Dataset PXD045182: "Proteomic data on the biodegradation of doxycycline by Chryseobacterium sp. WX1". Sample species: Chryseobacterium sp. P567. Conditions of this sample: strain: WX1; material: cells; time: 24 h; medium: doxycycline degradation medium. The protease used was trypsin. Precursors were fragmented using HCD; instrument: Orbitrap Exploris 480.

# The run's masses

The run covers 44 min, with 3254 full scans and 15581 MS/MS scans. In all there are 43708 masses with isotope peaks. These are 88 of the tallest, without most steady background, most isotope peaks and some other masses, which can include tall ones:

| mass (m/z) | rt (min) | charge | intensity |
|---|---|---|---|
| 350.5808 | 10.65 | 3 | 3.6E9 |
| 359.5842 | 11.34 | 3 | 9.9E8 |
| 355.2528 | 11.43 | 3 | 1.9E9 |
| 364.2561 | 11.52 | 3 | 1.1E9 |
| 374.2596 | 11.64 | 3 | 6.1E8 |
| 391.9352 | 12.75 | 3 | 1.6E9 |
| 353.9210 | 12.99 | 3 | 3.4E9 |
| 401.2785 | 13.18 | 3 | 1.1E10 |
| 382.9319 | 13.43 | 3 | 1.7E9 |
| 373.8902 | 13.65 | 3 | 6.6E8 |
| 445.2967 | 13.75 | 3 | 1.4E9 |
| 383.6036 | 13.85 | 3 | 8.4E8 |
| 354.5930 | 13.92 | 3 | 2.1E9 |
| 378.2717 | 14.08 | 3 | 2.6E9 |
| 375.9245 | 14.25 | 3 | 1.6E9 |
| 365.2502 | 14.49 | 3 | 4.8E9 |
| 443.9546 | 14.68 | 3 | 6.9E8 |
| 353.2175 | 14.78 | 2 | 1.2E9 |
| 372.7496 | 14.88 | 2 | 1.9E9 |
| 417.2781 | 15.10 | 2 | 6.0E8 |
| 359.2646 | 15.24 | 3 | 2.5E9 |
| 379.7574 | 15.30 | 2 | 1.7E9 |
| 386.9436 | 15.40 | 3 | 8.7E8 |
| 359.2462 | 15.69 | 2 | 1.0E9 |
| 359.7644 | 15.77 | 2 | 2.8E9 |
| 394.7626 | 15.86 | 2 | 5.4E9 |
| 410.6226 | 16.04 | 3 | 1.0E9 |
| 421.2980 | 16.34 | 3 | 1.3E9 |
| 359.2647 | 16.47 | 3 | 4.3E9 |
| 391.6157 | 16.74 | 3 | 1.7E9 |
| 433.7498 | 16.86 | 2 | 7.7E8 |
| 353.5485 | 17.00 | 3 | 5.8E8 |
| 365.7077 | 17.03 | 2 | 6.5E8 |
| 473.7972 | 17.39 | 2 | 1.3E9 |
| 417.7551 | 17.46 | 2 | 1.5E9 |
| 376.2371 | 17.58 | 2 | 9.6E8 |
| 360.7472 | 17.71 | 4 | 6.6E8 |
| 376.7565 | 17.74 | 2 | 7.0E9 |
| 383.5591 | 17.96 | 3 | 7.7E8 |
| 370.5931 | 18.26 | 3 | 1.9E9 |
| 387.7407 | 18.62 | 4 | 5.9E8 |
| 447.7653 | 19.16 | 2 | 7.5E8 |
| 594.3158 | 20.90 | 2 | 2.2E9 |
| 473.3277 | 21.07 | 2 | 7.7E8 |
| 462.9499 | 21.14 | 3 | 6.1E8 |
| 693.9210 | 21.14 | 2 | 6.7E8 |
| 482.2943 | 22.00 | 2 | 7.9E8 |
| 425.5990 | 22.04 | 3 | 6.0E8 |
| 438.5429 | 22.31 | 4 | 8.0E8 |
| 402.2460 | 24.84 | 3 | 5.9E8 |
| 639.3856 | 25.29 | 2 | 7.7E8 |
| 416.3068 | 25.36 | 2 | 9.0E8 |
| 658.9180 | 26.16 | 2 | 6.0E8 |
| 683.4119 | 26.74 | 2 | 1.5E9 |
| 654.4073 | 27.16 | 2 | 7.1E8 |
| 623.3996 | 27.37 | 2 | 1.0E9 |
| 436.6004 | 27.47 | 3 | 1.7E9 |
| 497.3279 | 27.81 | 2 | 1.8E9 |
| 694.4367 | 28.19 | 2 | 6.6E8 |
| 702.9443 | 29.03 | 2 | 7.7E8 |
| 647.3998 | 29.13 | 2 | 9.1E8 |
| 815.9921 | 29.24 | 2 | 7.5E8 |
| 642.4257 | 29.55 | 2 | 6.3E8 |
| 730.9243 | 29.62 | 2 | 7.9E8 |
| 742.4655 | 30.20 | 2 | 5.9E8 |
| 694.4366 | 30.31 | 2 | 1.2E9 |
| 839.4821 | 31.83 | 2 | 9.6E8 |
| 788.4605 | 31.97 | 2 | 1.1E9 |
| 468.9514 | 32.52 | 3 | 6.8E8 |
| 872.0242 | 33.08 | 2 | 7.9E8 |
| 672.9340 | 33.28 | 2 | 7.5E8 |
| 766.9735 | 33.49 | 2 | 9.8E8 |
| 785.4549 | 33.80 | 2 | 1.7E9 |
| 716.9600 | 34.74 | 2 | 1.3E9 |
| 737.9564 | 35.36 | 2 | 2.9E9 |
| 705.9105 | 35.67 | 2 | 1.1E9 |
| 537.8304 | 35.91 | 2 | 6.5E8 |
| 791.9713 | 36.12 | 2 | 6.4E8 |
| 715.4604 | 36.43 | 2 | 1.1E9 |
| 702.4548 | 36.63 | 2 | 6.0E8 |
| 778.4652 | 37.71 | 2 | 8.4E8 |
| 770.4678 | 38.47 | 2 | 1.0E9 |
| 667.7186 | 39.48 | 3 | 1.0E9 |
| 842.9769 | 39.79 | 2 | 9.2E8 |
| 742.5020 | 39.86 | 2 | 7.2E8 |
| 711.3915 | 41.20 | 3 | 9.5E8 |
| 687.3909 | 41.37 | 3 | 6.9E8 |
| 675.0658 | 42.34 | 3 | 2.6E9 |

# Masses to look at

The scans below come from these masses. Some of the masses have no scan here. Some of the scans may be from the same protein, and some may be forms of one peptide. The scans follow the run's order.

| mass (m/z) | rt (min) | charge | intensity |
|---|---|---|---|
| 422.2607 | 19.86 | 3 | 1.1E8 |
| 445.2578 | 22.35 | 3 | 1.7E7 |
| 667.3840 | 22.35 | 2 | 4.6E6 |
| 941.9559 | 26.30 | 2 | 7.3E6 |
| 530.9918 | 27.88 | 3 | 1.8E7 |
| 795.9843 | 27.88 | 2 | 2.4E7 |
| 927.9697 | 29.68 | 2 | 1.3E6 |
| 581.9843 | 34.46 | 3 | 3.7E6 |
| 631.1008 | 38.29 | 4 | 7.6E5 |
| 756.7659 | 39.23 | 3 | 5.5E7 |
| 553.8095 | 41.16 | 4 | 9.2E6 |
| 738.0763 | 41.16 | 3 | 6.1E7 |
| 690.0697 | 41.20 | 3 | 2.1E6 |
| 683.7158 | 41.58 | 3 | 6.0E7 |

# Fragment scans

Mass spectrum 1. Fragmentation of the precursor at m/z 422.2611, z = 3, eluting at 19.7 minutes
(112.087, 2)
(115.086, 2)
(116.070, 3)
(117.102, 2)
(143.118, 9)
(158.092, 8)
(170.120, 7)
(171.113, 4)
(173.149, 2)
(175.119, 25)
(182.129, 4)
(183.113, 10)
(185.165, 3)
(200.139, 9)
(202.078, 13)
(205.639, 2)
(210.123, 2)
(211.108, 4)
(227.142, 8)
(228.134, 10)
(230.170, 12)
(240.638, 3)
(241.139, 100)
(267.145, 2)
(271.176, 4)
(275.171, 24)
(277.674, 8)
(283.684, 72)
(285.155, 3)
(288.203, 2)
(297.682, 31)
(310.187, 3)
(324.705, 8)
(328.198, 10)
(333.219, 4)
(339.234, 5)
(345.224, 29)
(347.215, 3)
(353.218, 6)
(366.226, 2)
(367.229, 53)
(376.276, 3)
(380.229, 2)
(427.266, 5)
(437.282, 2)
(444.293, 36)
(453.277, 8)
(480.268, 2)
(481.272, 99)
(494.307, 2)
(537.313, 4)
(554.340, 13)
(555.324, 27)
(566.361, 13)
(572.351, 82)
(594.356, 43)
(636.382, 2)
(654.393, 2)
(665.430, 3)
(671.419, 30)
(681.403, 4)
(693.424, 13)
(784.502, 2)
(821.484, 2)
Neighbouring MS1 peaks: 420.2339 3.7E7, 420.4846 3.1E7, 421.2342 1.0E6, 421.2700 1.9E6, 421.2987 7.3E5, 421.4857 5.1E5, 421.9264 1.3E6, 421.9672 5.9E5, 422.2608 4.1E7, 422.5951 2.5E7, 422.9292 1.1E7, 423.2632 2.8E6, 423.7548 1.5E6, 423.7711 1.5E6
Best match: [TMT6plex]-HNLVQVGIR - high
Ion assignments:
- 241.14: b2²⁺
- 481.27: b2
- 572.35: y5
- 367.23: b1
- 594.36: b3
- 444.29: y4
- 297.68: b3²⁺
- 671.42: y6
- 345.22: y3
- 555.32: y5-NH3
- 175.12: y1
- 693.42: b4
- 566.36: a3
- 230.17: tag ion
- 228.13: NL internal
- 328.20: y3-NH3
- 143.12: GI-CO internal
- 200.14: NL-CO internal
- 158.09: y1-NH3
- 453.28: a2
- 339.23: a1
- 427.27: y4-NH3
- 271.18: y2-NH3
- 537.31: b8-NH3²⁺
- 171.11: GI internal
- 285.16: QVG internal
- 665.43: a4
- 347.22: b4²⁺
- 288.20: y2
- 821.48: b5
- 112.09: Imm-R-NH3
- 654.39: y6-NH3
- 784.50: y7

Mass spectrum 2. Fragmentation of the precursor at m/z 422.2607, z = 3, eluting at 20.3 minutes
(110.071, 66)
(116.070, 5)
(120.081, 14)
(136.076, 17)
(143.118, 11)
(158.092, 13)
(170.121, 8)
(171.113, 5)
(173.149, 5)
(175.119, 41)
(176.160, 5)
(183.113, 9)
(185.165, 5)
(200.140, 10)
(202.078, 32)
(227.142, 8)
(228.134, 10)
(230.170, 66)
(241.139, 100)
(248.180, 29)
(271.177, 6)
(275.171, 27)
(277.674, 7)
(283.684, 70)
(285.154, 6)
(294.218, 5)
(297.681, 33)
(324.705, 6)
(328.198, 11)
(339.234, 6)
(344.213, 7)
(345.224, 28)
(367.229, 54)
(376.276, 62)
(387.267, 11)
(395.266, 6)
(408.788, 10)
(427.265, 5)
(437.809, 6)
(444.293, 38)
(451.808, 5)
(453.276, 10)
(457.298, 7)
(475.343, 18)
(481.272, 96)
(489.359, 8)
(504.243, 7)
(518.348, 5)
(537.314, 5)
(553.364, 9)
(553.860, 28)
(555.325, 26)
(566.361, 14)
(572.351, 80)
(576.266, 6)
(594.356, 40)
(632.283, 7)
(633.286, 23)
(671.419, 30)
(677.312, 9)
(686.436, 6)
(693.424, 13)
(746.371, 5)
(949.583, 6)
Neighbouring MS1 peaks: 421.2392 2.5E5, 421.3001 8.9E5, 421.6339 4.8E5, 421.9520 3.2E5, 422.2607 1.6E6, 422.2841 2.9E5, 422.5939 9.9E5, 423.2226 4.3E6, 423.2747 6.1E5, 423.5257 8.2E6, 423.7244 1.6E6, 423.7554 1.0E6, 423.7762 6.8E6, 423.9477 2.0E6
The same precursor as scan 1. Shared peaks include that scan's b3, b3²⁺, b4, y1, y3, y4, y5 and y6.
Best match: [TMT6plex]-HNLVQVGIR - high
Ion assignments:
- 241.14: b2²⁺
- 481.27: b2
- 572.35: y5
- 110.07: Imm-H
- 230.17: tag ion
- 367.23: b1
- 175.12: y1
- 594.36: b3
- 444.29: y4
- 297.68: b3²⁺
- 671.42: y6
- 345.22: y3
- 555.33: y5-NH3
- 566.36: a3
- 693.42: b4
- 158.09: y1-NH3
- 328.20: y3-NH3
- 143.12: GI-CO internal
- 453.28: a2
- 200.14: NL-CO internal
- 228.13: NL internal
- 339.23: a1
- 271.18: y2-NH3
- 285.15: QVG internal
- 427.27: y4-NH3
- 171.11: GI internal
- 537.31: b8-NH3²⁺

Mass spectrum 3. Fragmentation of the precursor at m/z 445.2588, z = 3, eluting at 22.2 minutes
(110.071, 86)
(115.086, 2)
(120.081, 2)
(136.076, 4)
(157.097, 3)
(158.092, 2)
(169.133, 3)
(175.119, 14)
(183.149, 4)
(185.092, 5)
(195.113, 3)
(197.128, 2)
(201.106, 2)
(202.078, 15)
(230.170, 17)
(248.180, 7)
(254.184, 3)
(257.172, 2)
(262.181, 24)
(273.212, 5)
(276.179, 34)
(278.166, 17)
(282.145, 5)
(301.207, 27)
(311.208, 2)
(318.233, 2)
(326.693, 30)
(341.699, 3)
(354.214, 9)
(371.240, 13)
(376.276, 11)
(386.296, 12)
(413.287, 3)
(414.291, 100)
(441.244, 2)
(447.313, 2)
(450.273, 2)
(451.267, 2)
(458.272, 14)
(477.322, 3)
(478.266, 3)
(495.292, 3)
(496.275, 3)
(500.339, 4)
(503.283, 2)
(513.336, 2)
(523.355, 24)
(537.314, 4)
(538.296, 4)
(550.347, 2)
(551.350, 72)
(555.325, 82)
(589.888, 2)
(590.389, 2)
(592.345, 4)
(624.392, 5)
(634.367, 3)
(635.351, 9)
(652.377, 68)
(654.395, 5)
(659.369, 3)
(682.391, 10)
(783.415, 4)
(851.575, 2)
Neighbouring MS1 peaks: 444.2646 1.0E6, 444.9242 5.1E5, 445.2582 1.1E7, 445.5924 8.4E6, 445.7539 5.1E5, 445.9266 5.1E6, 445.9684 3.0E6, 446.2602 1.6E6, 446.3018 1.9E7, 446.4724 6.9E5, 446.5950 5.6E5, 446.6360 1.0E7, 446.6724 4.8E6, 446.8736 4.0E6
Best match: [TMT6plex]-ALHMPPSPVR - high
Ion assignments:
- 414.29: b2
- 110.07: Imm-H
- 555.33: y5
- 551.35: b3
- 652.38: y6
- 276.18: b3²⁺
- 326.69: y6²⁺
- 301.21: b1
- 523.36: a3
- 278.17: y5²⁺
- 230.17: tag ion
- 175.12: y1
- 458.27: y4
- 371.24: y3
- 386.30: a2
- 682.39: b4
- 354.21: y3-NH3
- 635.35: y6-NH3
- 273.21: a1
- 185.09: PS internal
- 282.15: PPS internal
- 654.40: a4
- 537.31: y5-H2O
- 538.30: y5-NH3
- 783.42: y7
- 157.10: PS-CO internal
- 634.37: y6-H2O
- 169.13: PV-CO internal
- 478.27: PPSPV internal
- 341.70: b4²⁺
- 195.11: PP internal
- 197.13: PV internal
- 441.24: y4-NH3
- 158.09: y1-NH3

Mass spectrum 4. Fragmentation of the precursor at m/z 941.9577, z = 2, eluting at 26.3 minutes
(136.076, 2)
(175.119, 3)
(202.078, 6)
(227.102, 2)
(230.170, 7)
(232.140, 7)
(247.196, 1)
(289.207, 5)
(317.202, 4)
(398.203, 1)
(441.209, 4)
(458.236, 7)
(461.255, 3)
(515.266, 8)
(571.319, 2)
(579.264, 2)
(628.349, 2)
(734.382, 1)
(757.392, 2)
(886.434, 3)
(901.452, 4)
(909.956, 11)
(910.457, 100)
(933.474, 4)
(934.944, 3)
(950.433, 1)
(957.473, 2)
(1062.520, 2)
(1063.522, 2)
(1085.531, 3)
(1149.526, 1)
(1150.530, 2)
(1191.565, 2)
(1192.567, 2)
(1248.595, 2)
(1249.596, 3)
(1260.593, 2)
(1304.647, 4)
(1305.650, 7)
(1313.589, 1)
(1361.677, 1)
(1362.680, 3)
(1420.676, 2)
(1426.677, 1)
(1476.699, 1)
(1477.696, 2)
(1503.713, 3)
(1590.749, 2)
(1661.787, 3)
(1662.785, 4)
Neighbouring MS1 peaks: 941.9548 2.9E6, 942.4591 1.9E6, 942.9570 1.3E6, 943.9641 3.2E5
Best match: [TMT6plex]-SM[Oxidation]DIEEAQYLPEGR - high
Ion assignments:
- 909.96: precursor-CH4SO²⁺
- 515.27: b3-CH4SO
- 232.14: y2
- 230.17: tag ion
- 458.24: y4
- 289.21: a1
- 441.21: y4-NH3
- 933.47: y8
- 317.20: b1
- 1304.65: y11
- 175.12: y1
- 886.43: b6-CH4SO
- 1085.53: b8-CH4SO
- 1249.60: b9-CH4SO+i
- 579.26: b3
- 757.39: b5-CH4SO
- 136.08: Imm-Y
- 1063.52: y9+i
- 957.47: b7-CH4SO
- 1248.60: b9-CH4SO
- 571.32: y5
- 1062.52: y9
- 628.35: b4-CH4SO
- 1191.57: y10
- 1361.68: b10-CH4SO
- 950.43: b6
- 1149.53: b8
- 734.38: y6

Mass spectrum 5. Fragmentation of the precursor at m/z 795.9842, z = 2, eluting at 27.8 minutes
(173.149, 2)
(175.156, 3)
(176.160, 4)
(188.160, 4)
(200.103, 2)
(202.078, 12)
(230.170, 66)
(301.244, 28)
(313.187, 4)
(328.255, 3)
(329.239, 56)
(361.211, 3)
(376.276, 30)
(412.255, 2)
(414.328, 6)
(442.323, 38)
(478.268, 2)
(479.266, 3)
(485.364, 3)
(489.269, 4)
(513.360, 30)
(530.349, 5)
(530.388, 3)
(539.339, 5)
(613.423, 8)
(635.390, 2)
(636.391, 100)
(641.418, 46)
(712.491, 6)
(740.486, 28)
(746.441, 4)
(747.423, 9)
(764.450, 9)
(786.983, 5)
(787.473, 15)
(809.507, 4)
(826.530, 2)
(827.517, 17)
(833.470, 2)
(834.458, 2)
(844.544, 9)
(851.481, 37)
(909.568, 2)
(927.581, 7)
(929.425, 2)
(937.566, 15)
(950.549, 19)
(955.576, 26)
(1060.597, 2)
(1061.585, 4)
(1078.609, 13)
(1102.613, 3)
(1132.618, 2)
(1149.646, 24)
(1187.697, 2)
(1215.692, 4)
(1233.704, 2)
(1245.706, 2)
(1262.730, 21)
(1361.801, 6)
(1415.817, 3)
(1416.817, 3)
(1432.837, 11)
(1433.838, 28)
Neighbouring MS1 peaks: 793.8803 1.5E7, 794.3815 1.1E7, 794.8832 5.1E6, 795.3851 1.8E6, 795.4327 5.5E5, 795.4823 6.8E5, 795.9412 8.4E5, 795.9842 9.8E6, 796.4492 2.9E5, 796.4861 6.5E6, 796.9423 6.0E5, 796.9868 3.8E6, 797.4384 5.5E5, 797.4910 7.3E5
Best match: [TMT6plex]-VIAQVSQPYK[TMT6plex] - high
Ion assignments:
- 636.39: y3
- 230.17: tag ion
- 329.24: b1
- 641.42: b4
- 442.32: b2
- 851.48: y5
- 376.28: y1
- 513.36: b3
- 301.24: a1
- 740.49: b5
- 955.58: b7
- 1149.65: y8
- 1262.73: y9
- 950.55: y6
- 827.52: b6
- 937.57: b7-H2O
- 787.47: precursor-NH3²⁺
- 1078.61: y7
- 747.42: y4-NH3
- 764.45: y4
- 613.42: a4
- 927.58: a7
- 414.33: a2
- 712.49: a5
- 539.34: y2
- 786.98: precursor-H2O²⁺
- 809.51: b6-H2O
- 1061.59: y7-NH3
- 313.19: IAQ internal
- 1215.69: b9
- 746.44: y4-H2O
- 485.36: a3
- 1245.71: y9-NH3
- 200.10: AQ internal
- 1132.62: y8-NH3
- 412.26: IAQV internal
- 834.46: y5-NH3
- 1187.70: a9
- 833.47: y5-H2O
- 1060.60: y7-H2O

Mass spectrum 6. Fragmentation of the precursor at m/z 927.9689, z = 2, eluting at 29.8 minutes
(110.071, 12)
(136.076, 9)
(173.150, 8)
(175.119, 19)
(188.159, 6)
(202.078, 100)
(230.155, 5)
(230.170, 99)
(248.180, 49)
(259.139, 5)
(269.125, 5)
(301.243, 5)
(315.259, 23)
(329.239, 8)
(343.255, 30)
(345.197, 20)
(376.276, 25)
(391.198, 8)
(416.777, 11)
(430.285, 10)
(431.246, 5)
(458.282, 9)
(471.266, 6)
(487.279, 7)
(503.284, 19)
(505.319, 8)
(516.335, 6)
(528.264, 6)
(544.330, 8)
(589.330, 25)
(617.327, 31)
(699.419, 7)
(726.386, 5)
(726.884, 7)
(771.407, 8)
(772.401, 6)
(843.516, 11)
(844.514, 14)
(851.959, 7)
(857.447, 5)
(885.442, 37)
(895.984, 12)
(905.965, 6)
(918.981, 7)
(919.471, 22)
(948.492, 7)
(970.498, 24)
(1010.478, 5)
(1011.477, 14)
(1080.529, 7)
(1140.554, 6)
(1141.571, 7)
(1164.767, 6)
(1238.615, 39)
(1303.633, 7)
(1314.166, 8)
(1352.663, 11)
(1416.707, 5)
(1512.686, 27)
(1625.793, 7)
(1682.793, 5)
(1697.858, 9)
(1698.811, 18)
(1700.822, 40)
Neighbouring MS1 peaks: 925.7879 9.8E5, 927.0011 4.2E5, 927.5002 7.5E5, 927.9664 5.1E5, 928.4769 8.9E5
Best match: [TMT6plex]-IC[Carbamidomethyl]NPGNPTGYLYTR - high
Ion assignments:
- 230.17: tag ion
- 1238.62: y11
- 885.44: b6
- 617.33: b3
- 343.26: b1
- 1512.69: y13
- 589.33: a3
- 970.50: y8
- 315.26: a1
- 919.47: precursor-NH3²⁺
- 175.12: y1
- 503.28: b2
- 1352.66: y12
- 136.08: Imm-Y
- 771.41: b5
- 918.98: precursor-H2O²⁺
- 1141.57: y10
- 1303.63: b10
- 772.40: y6
- 1140.55: b9
- 1416.71: b11
- 857.45: a6
- 269.13: NPG internal
- 259.14: y2-NH3

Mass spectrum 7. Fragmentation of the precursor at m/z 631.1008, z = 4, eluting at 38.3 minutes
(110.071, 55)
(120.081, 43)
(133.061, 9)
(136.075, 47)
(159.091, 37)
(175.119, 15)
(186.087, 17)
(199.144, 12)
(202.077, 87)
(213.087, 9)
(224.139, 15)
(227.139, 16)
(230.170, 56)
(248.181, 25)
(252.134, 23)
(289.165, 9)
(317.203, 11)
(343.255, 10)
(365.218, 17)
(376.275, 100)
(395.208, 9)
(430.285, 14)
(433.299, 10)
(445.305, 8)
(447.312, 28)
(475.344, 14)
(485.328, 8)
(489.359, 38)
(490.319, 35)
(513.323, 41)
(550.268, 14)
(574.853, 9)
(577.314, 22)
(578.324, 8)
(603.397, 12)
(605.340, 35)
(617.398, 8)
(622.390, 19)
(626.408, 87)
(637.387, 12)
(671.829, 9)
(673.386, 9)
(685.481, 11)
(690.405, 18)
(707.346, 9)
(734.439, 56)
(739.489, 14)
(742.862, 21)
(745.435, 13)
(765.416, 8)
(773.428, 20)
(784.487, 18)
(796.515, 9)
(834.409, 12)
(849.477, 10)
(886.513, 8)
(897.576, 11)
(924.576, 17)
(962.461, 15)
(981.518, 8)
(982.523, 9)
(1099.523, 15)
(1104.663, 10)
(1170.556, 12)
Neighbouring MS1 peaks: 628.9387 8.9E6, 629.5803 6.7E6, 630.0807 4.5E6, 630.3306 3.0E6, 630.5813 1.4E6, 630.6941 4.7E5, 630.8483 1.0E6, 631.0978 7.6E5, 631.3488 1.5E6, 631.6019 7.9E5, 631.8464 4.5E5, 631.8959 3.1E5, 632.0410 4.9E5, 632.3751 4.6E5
Best match: [TMT6plex]-SPVLLGQIAATAAHQNDGPYIR - high
Ion assignments:
- 626.41: b4
- 230.17: tag ion
- 110.07: Imm-H
- 136.08: Imm-Y
- 513.32: b3
- 605.34: y5
- 742.86: y14²⁺
- 924.58: b7
- 175.12: y1
- 962.46: y8
- 1099.52: y9
- 739.49: b5
- 550.27: y9²⁺
- 1170.56: y10
- 834.41: y7
- 317.20: b1
- 796.52: b6
- 707.35: y13²⁺
- 671.83: y12²⁺
- 485.33: a3

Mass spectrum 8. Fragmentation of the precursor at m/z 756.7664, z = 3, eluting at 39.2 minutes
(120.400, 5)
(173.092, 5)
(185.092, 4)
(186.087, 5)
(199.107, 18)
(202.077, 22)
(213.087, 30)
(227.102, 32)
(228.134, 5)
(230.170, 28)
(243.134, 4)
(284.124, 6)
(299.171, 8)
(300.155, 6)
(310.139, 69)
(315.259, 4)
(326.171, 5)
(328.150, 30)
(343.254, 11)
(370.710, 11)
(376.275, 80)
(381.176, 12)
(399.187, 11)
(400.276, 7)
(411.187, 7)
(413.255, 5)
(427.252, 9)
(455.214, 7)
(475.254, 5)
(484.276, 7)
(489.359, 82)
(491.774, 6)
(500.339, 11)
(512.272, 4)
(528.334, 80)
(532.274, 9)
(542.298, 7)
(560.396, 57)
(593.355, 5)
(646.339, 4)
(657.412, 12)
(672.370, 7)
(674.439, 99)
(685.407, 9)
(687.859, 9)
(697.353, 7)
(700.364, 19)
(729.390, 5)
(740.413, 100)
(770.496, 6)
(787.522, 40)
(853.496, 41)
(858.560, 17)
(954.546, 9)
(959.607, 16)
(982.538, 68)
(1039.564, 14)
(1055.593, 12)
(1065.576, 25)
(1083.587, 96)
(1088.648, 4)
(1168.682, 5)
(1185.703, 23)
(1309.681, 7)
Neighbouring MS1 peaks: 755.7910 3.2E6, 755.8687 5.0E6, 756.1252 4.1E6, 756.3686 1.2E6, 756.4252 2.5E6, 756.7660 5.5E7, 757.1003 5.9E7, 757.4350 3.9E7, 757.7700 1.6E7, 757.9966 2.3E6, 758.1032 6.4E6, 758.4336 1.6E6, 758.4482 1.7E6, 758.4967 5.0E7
Best match: [TMT6plex]-IGQPDIETPETALNALK[TMT6plex] - high
Ion assignments:
- 740.41: b5
- 674.44: y4
- 1083.59: b8
- 489.36: y2
- 528.33: b3
- 376.28: y1
- 310.14: ETP-H2O internal
- 982.54: b7
- 560.40: y3
- 853.50: b6
- 787.52: y5
- 227.10: PE internal
- 328.15: ETP internal
- 213.09: PD internal
- 230.17: tag ion
- 1065.58: b8-H2O
- 1185.70: y9
- 199.11: TP internal
- 858.56: y6
- 959.61: y7
- 1055.59: a8
- 657.41: y4-NH3
- 343.25: b1
- 399.19: PETA internal
- 500.34: a3
- 954.55: a7
- 299.17: ALN internal
- 455.21: PDIE internal
- 400.28: b2
- 1309.68: b10
- 770.50: y5-NH3
- 593.36: y9²⁺
- 1168.68: y9-NH3
- 173.09: TA internal
- 186.09: GQ internal
- 228.13: LN internal
- 326.17: PDI internal
- 243.13: IE internal
- 512.27: PETAL internal
- 185.09: PD-CO internal
- 1088.65: y8
- 315.26: a1

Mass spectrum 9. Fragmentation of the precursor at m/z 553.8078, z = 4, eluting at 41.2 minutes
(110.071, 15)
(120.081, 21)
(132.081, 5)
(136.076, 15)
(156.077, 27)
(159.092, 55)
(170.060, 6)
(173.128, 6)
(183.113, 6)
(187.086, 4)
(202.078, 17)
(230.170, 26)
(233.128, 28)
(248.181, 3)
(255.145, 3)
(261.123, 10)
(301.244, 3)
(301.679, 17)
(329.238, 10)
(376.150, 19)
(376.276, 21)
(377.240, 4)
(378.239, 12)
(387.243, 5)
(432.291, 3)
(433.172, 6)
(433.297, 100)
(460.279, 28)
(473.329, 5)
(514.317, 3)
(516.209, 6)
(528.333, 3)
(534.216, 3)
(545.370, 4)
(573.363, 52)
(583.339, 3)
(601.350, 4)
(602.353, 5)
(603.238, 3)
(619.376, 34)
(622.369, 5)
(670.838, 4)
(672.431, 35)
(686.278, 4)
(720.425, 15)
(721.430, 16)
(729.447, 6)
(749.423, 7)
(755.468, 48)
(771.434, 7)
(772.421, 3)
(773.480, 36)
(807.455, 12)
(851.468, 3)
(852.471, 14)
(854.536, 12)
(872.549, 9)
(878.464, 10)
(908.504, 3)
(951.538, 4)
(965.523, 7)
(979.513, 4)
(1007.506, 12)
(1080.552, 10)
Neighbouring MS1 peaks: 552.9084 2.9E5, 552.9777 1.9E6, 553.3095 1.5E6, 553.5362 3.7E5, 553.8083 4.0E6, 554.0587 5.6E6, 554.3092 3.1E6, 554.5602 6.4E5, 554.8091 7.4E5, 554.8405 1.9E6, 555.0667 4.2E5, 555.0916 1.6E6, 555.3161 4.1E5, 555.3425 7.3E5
Best match: [TMT6plex]-VMLVTVPYDGTSTWGK[TMT6plex] - high
Ion assignments:
- 433.30: y2
- 159.09: Imm-W
- 573.36: b3
- 755.47: b5-H2O
- 773.48: b5
- 672.43: b4
- 619.38: y3
- 233.13: PY-CO internal
- 460.28: b2
- 230.17: tag ion
- 376.28: y1
- 376.15: PYD internal
- 301.68: y3-NH3²⁺
- 720.43: y4
- 136.08: Imm-Y
- 854.54: b6-H2O
- 807.46: y5
- 329.24: b1
- 1080.55: y8
- 261.12: PY internal
- 872.55: b6
- 965.52: y7
- 433.17: PYDG internal
- 602.35: y3-NH3
- 545.37: a3
- 670.84: y10²⁺
- 908.50: y6
- 534.22: PYDGT internal
- 301.24: a1

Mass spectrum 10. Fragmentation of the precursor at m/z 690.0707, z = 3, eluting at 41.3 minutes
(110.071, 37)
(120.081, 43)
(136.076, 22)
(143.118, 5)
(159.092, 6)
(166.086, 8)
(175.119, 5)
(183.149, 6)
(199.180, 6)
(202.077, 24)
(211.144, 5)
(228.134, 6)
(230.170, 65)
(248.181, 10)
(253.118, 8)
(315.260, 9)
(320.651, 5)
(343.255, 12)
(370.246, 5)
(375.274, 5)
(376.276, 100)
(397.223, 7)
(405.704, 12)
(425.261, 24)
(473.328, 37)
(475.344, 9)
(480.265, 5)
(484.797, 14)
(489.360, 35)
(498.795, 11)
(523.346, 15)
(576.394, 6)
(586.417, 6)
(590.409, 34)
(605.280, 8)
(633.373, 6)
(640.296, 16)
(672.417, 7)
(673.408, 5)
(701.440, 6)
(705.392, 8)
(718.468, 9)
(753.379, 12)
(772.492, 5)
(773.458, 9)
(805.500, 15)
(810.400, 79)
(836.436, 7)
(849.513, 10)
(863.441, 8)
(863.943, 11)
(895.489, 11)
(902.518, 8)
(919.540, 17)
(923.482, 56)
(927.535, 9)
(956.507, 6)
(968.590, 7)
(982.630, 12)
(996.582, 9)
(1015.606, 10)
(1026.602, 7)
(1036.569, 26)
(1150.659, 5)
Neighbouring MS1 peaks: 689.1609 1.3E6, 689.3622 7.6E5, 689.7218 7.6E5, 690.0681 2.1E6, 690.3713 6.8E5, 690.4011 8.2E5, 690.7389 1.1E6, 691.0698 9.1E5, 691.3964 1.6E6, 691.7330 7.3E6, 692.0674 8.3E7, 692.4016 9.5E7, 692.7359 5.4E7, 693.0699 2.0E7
Best match: [TMT6plex]-SYC[Carbamidomethyl]LGILLNSQTIK[TMT6plex] - fairly high
Ion assignments:
- 376.28: y1
- 810.40: b5
- 230.17: tag ion
- 923.48: b6
- 489.36: y2
- 590.41: y3
- 1036.57: b7
- 136.08: Imm-Y
- 919.54: y6
- 640.30: b3
- 805.50: y5
- 753.38: b4
- 895.49: a6
- 1015.61: y7-NH3
- 718.47: y4
- 902.52: y6-NH3
- 228.13: LN internal
- 701.44: y4-NH3
- 480.27: b2

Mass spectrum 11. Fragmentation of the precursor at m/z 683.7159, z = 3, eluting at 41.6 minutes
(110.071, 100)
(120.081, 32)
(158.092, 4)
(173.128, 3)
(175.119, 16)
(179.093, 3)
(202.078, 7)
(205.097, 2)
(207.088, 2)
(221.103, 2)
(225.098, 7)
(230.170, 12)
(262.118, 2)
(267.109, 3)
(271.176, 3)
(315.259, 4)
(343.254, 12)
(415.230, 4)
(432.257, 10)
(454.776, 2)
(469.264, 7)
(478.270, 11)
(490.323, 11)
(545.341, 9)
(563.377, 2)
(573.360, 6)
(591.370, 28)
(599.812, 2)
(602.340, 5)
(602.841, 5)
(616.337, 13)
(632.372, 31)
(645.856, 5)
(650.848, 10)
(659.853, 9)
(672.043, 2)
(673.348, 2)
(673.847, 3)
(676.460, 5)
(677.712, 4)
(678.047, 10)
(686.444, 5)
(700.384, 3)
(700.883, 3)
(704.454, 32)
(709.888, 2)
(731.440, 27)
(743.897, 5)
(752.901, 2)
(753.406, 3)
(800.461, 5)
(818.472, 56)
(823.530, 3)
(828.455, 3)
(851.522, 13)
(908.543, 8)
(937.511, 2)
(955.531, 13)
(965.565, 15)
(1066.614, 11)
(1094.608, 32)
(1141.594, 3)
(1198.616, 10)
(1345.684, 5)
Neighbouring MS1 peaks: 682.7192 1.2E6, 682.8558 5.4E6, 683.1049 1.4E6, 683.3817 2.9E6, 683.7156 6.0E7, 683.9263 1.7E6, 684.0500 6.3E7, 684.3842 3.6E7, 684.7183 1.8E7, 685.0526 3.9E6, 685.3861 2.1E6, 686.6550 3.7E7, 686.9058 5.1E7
Best match: [TMT6plex]-LFTLFGGEHSVSIGSIR - high
Ion assignments:
- 110.07: Imm-H
- 818.47: y8
- 120.08: Imm-F
- 1094.61: b8
- 704.45: b4
- 632.37: y6
- 591.37: b3
- 731.44: y7
- 175.12: y1
- 965.57: b7
- 616.34: b9²⁺
- 851.52: b5
- 955.53: y9
- 230.17: tag ion
- 343.25: b1
- 490.32: b2
- 1066.61: a8
- 478.27: y9²⁺
- 650.85: b10-H2O²⁺
- 432.26: y4
- 1198.62: y12
- 678.05: precursor-NH3³⁺
- 659.85: b10²⁺
- 545.34: y5
- 908.54: b6
- 469.26: y9-H2O²⁺
- 225.10: HS internal
- 573.36: b3-H2O
- 1345.68: y13
- 800.46: y8-H2O
- 686.44: b4-H2O
- 743.90: b12-H2O²⁺
- 676.46: a4
- 315.26: a1
- 415.23: y4-NH3
- 677.71: precursor-H2O³⁺
- 158.09: y1-NH3
- 271.18: y2-NH3
- 753.41: b12²⁺+i
- 673.85: y13²⁺+i
- 1141.59: y11
- 823.53: a5
- 700.88: b11-H2O²⁺+i
- 267.11: EH internal
- 700.38: b11-H2O²⁺
- 673.35: y13²⁺
- 262.12: FGG internal
- 207.09: HS-H2O internal
- 752.90: b12²⁺
- 205.10: FG internal
- 563.38: a3
- 599.81: y12²⁺

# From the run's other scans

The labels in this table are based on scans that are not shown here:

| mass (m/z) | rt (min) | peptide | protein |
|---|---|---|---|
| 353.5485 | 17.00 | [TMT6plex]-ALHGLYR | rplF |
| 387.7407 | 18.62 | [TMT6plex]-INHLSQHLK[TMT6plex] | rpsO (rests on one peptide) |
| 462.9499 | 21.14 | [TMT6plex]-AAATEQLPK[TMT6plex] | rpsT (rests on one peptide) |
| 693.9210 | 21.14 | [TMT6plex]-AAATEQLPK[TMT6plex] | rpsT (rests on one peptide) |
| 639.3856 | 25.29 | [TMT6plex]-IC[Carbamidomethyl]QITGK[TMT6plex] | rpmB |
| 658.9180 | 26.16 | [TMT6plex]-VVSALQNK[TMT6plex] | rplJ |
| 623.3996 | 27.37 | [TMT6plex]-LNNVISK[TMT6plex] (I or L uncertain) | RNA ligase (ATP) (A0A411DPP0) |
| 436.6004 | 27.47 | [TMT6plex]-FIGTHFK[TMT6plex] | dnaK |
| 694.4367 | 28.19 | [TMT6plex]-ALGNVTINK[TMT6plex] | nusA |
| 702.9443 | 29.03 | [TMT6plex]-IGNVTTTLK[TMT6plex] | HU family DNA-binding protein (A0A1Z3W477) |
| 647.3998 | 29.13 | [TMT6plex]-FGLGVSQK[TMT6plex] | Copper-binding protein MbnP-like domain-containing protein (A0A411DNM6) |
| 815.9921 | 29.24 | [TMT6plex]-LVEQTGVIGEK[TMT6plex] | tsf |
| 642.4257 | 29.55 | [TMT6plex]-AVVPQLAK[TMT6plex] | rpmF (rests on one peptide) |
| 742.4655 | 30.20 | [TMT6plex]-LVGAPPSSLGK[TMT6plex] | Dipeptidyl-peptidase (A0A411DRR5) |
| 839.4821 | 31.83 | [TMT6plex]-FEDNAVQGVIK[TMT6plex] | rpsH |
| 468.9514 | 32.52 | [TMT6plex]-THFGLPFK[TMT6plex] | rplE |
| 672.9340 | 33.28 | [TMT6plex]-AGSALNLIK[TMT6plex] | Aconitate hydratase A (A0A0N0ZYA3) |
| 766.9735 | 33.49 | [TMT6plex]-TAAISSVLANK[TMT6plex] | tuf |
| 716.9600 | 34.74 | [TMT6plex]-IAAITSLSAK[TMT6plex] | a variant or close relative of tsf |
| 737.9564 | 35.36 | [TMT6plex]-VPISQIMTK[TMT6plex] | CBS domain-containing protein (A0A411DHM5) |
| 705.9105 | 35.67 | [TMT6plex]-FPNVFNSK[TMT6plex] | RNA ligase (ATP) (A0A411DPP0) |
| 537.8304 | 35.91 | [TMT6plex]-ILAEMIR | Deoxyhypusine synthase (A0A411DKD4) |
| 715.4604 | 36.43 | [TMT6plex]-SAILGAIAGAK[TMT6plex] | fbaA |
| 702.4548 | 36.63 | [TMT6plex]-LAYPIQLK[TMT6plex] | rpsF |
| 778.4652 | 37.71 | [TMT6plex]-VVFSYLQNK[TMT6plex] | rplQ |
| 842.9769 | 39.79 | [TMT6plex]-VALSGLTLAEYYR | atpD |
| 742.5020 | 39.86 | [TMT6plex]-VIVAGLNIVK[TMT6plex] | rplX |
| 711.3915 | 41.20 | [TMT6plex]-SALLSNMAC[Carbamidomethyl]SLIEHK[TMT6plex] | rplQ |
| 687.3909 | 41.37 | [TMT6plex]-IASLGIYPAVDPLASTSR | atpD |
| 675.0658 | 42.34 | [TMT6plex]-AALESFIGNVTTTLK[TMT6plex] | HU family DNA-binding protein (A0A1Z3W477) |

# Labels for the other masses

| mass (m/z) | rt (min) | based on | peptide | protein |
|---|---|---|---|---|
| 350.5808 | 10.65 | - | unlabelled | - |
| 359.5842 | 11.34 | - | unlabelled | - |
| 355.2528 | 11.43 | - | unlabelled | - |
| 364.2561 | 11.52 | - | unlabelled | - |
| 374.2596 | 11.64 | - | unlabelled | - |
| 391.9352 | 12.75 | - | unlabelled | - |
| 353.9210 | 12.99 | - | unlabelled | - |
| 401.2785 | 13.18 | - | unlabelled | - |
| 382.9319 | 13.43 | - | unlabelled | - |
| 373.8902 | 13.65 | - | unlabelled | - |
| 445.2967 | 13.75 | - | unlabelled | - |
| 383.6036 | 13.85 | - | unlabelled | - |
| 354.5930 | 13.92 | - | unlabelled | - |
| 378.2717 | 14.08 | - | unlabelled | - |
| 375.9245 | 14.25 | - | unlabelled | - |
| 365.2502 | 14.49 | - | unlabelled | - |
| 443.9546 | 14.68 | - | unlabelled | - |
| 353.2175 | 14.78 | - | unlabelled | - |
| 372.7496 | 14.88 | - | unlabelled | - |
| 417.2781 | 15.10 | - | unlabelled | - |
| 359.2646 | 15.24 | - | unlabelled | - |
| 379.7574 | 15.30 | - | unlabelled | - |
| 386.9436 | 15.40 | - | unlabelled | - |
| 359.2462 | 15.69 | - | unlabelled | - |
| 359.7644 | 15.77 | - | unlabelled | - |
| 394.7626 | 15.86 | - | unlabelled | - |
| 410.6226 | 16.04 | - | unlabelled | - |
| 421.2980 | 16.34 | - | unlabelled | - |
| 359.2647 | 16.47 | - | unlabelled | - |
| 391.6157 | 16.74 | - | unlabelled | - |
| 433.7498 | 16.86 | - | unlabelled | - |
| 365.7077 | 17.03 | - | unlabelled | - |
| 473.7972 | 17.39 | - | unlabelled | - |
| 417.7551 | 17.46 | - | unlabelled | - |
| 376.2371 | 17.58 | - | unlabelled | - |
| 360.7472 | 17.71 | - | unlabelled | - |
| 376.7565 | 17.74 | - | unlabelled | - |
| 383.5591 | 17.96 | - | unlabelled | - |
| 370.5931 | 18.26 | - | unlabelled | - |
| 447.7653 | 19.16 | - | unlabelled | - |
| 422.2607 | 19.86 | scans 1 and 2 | [TMT6plex]-HNLVQVGIR | speB |
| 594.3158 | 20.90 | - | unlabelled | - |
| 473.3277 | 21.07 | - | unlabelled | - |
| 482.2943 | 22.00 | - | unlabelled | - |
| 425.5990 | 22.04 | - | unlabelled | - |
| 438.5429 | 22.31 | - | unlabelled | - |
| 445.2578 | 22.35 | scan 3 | [TMT6plex]-ALHMPPSPVR | Pyridoxal phosphate-dependent aminotransferase (A0AAD0YW12) |
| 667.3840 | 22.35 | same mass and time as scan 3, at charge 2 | [TMT6plex]-ALHMPPSPVR | Pyridoxal phosphate-dependent aminotransferase (A0AAD0YW12) |
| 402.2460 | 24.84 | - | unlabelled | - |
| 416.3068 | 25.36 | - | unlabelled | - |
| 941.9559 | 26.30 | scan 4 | [TMT6plex]-SM[Oxidation]DIEEAQYLPEGR | speB |
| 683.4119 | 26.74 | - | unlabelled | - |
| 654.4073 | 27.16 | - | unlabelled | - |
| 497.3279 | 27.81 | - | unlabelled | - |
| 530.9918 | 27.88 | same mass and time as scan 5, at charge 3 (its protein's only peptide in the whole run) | [TMT6plex]-VIAQVSQPYK[TMT6plex] | SDR family oxidoreductase (A0A411DHN6) (rests on one peptide) |
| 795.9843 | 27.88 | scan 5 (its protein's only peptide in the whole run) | [TMT6plex]-VIAQVSQPYK[TMT6plex] | SDR family oxidoreductase (A0A411DHN6) (rests on one peptide) |
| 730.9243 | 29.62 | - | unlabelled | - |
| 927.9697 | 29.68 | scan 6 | [TMT6plex]-IC[Carbamidomethyl]NPGNPTGYLYTR | Pyridoxal phosphate-dependent aminotransferase (A0AAD0YW12) |
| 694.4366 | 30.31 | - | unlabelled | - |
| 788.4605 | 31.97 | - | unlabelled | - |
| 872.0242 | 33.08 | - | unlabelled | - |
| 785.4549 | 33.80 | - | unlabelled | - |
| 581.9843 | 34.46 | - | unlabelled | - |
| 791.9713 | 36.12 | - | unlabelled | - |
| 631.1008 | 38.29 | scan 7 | [TMT6plex]-SPVLLGQIAATAAHQNDGPYIR | Pyridoxal phosphate-dependent aminotransferase (A0AAD0YW12) |
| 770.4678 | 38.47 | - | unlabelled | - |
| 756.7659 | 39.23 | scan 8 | [TMT6plex]-IGQPDIETPETALNALK[TMT6plex] | Pyridoxal phosphate-dependent aminotransferase (A0AAD0YW12) |
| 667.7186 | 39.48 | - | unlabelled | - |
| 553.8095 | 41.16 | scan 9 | [TMT6plex]-VMLVTVPYDGTSTWGK[TMT6plex] | speB |
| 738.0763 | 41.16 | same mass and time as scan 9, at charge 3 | [TMT6plex]-VMLVTVPYDGTSTWGK[TMT6plex] | speB |
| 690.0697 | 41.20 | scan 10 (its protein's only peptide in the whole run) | [TMT6plex]-SYC[Carbamidomethyl]LGILLNSQTIK[TMT6plex] | XRE family transcriptional regulator (A0A411DK35) (rests on one peptide) |
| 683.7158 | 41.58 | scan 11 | [TMT6plex]-LFTLFGGEHSVSIGSIR | speB |

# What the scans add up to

- Scans 1, 2, 4, 9 and 11: 4 peptides of Agmatinase (speB, A0A411DJH5, Chryseobacterium indologenes). These scans cover residues 19-34, 99-115 and 157-179 of its 285 residues.
- Scans 3, 6, 7 and 8: 4 peptides of Pyridoxal phosphate-dependent aminotransferase (EG352_11195, A0AAD0YW12, Chryseobacterium indologenes). These scans cover residues 8-17, 38-54, 170-183 and 269-290 of its 401 residues.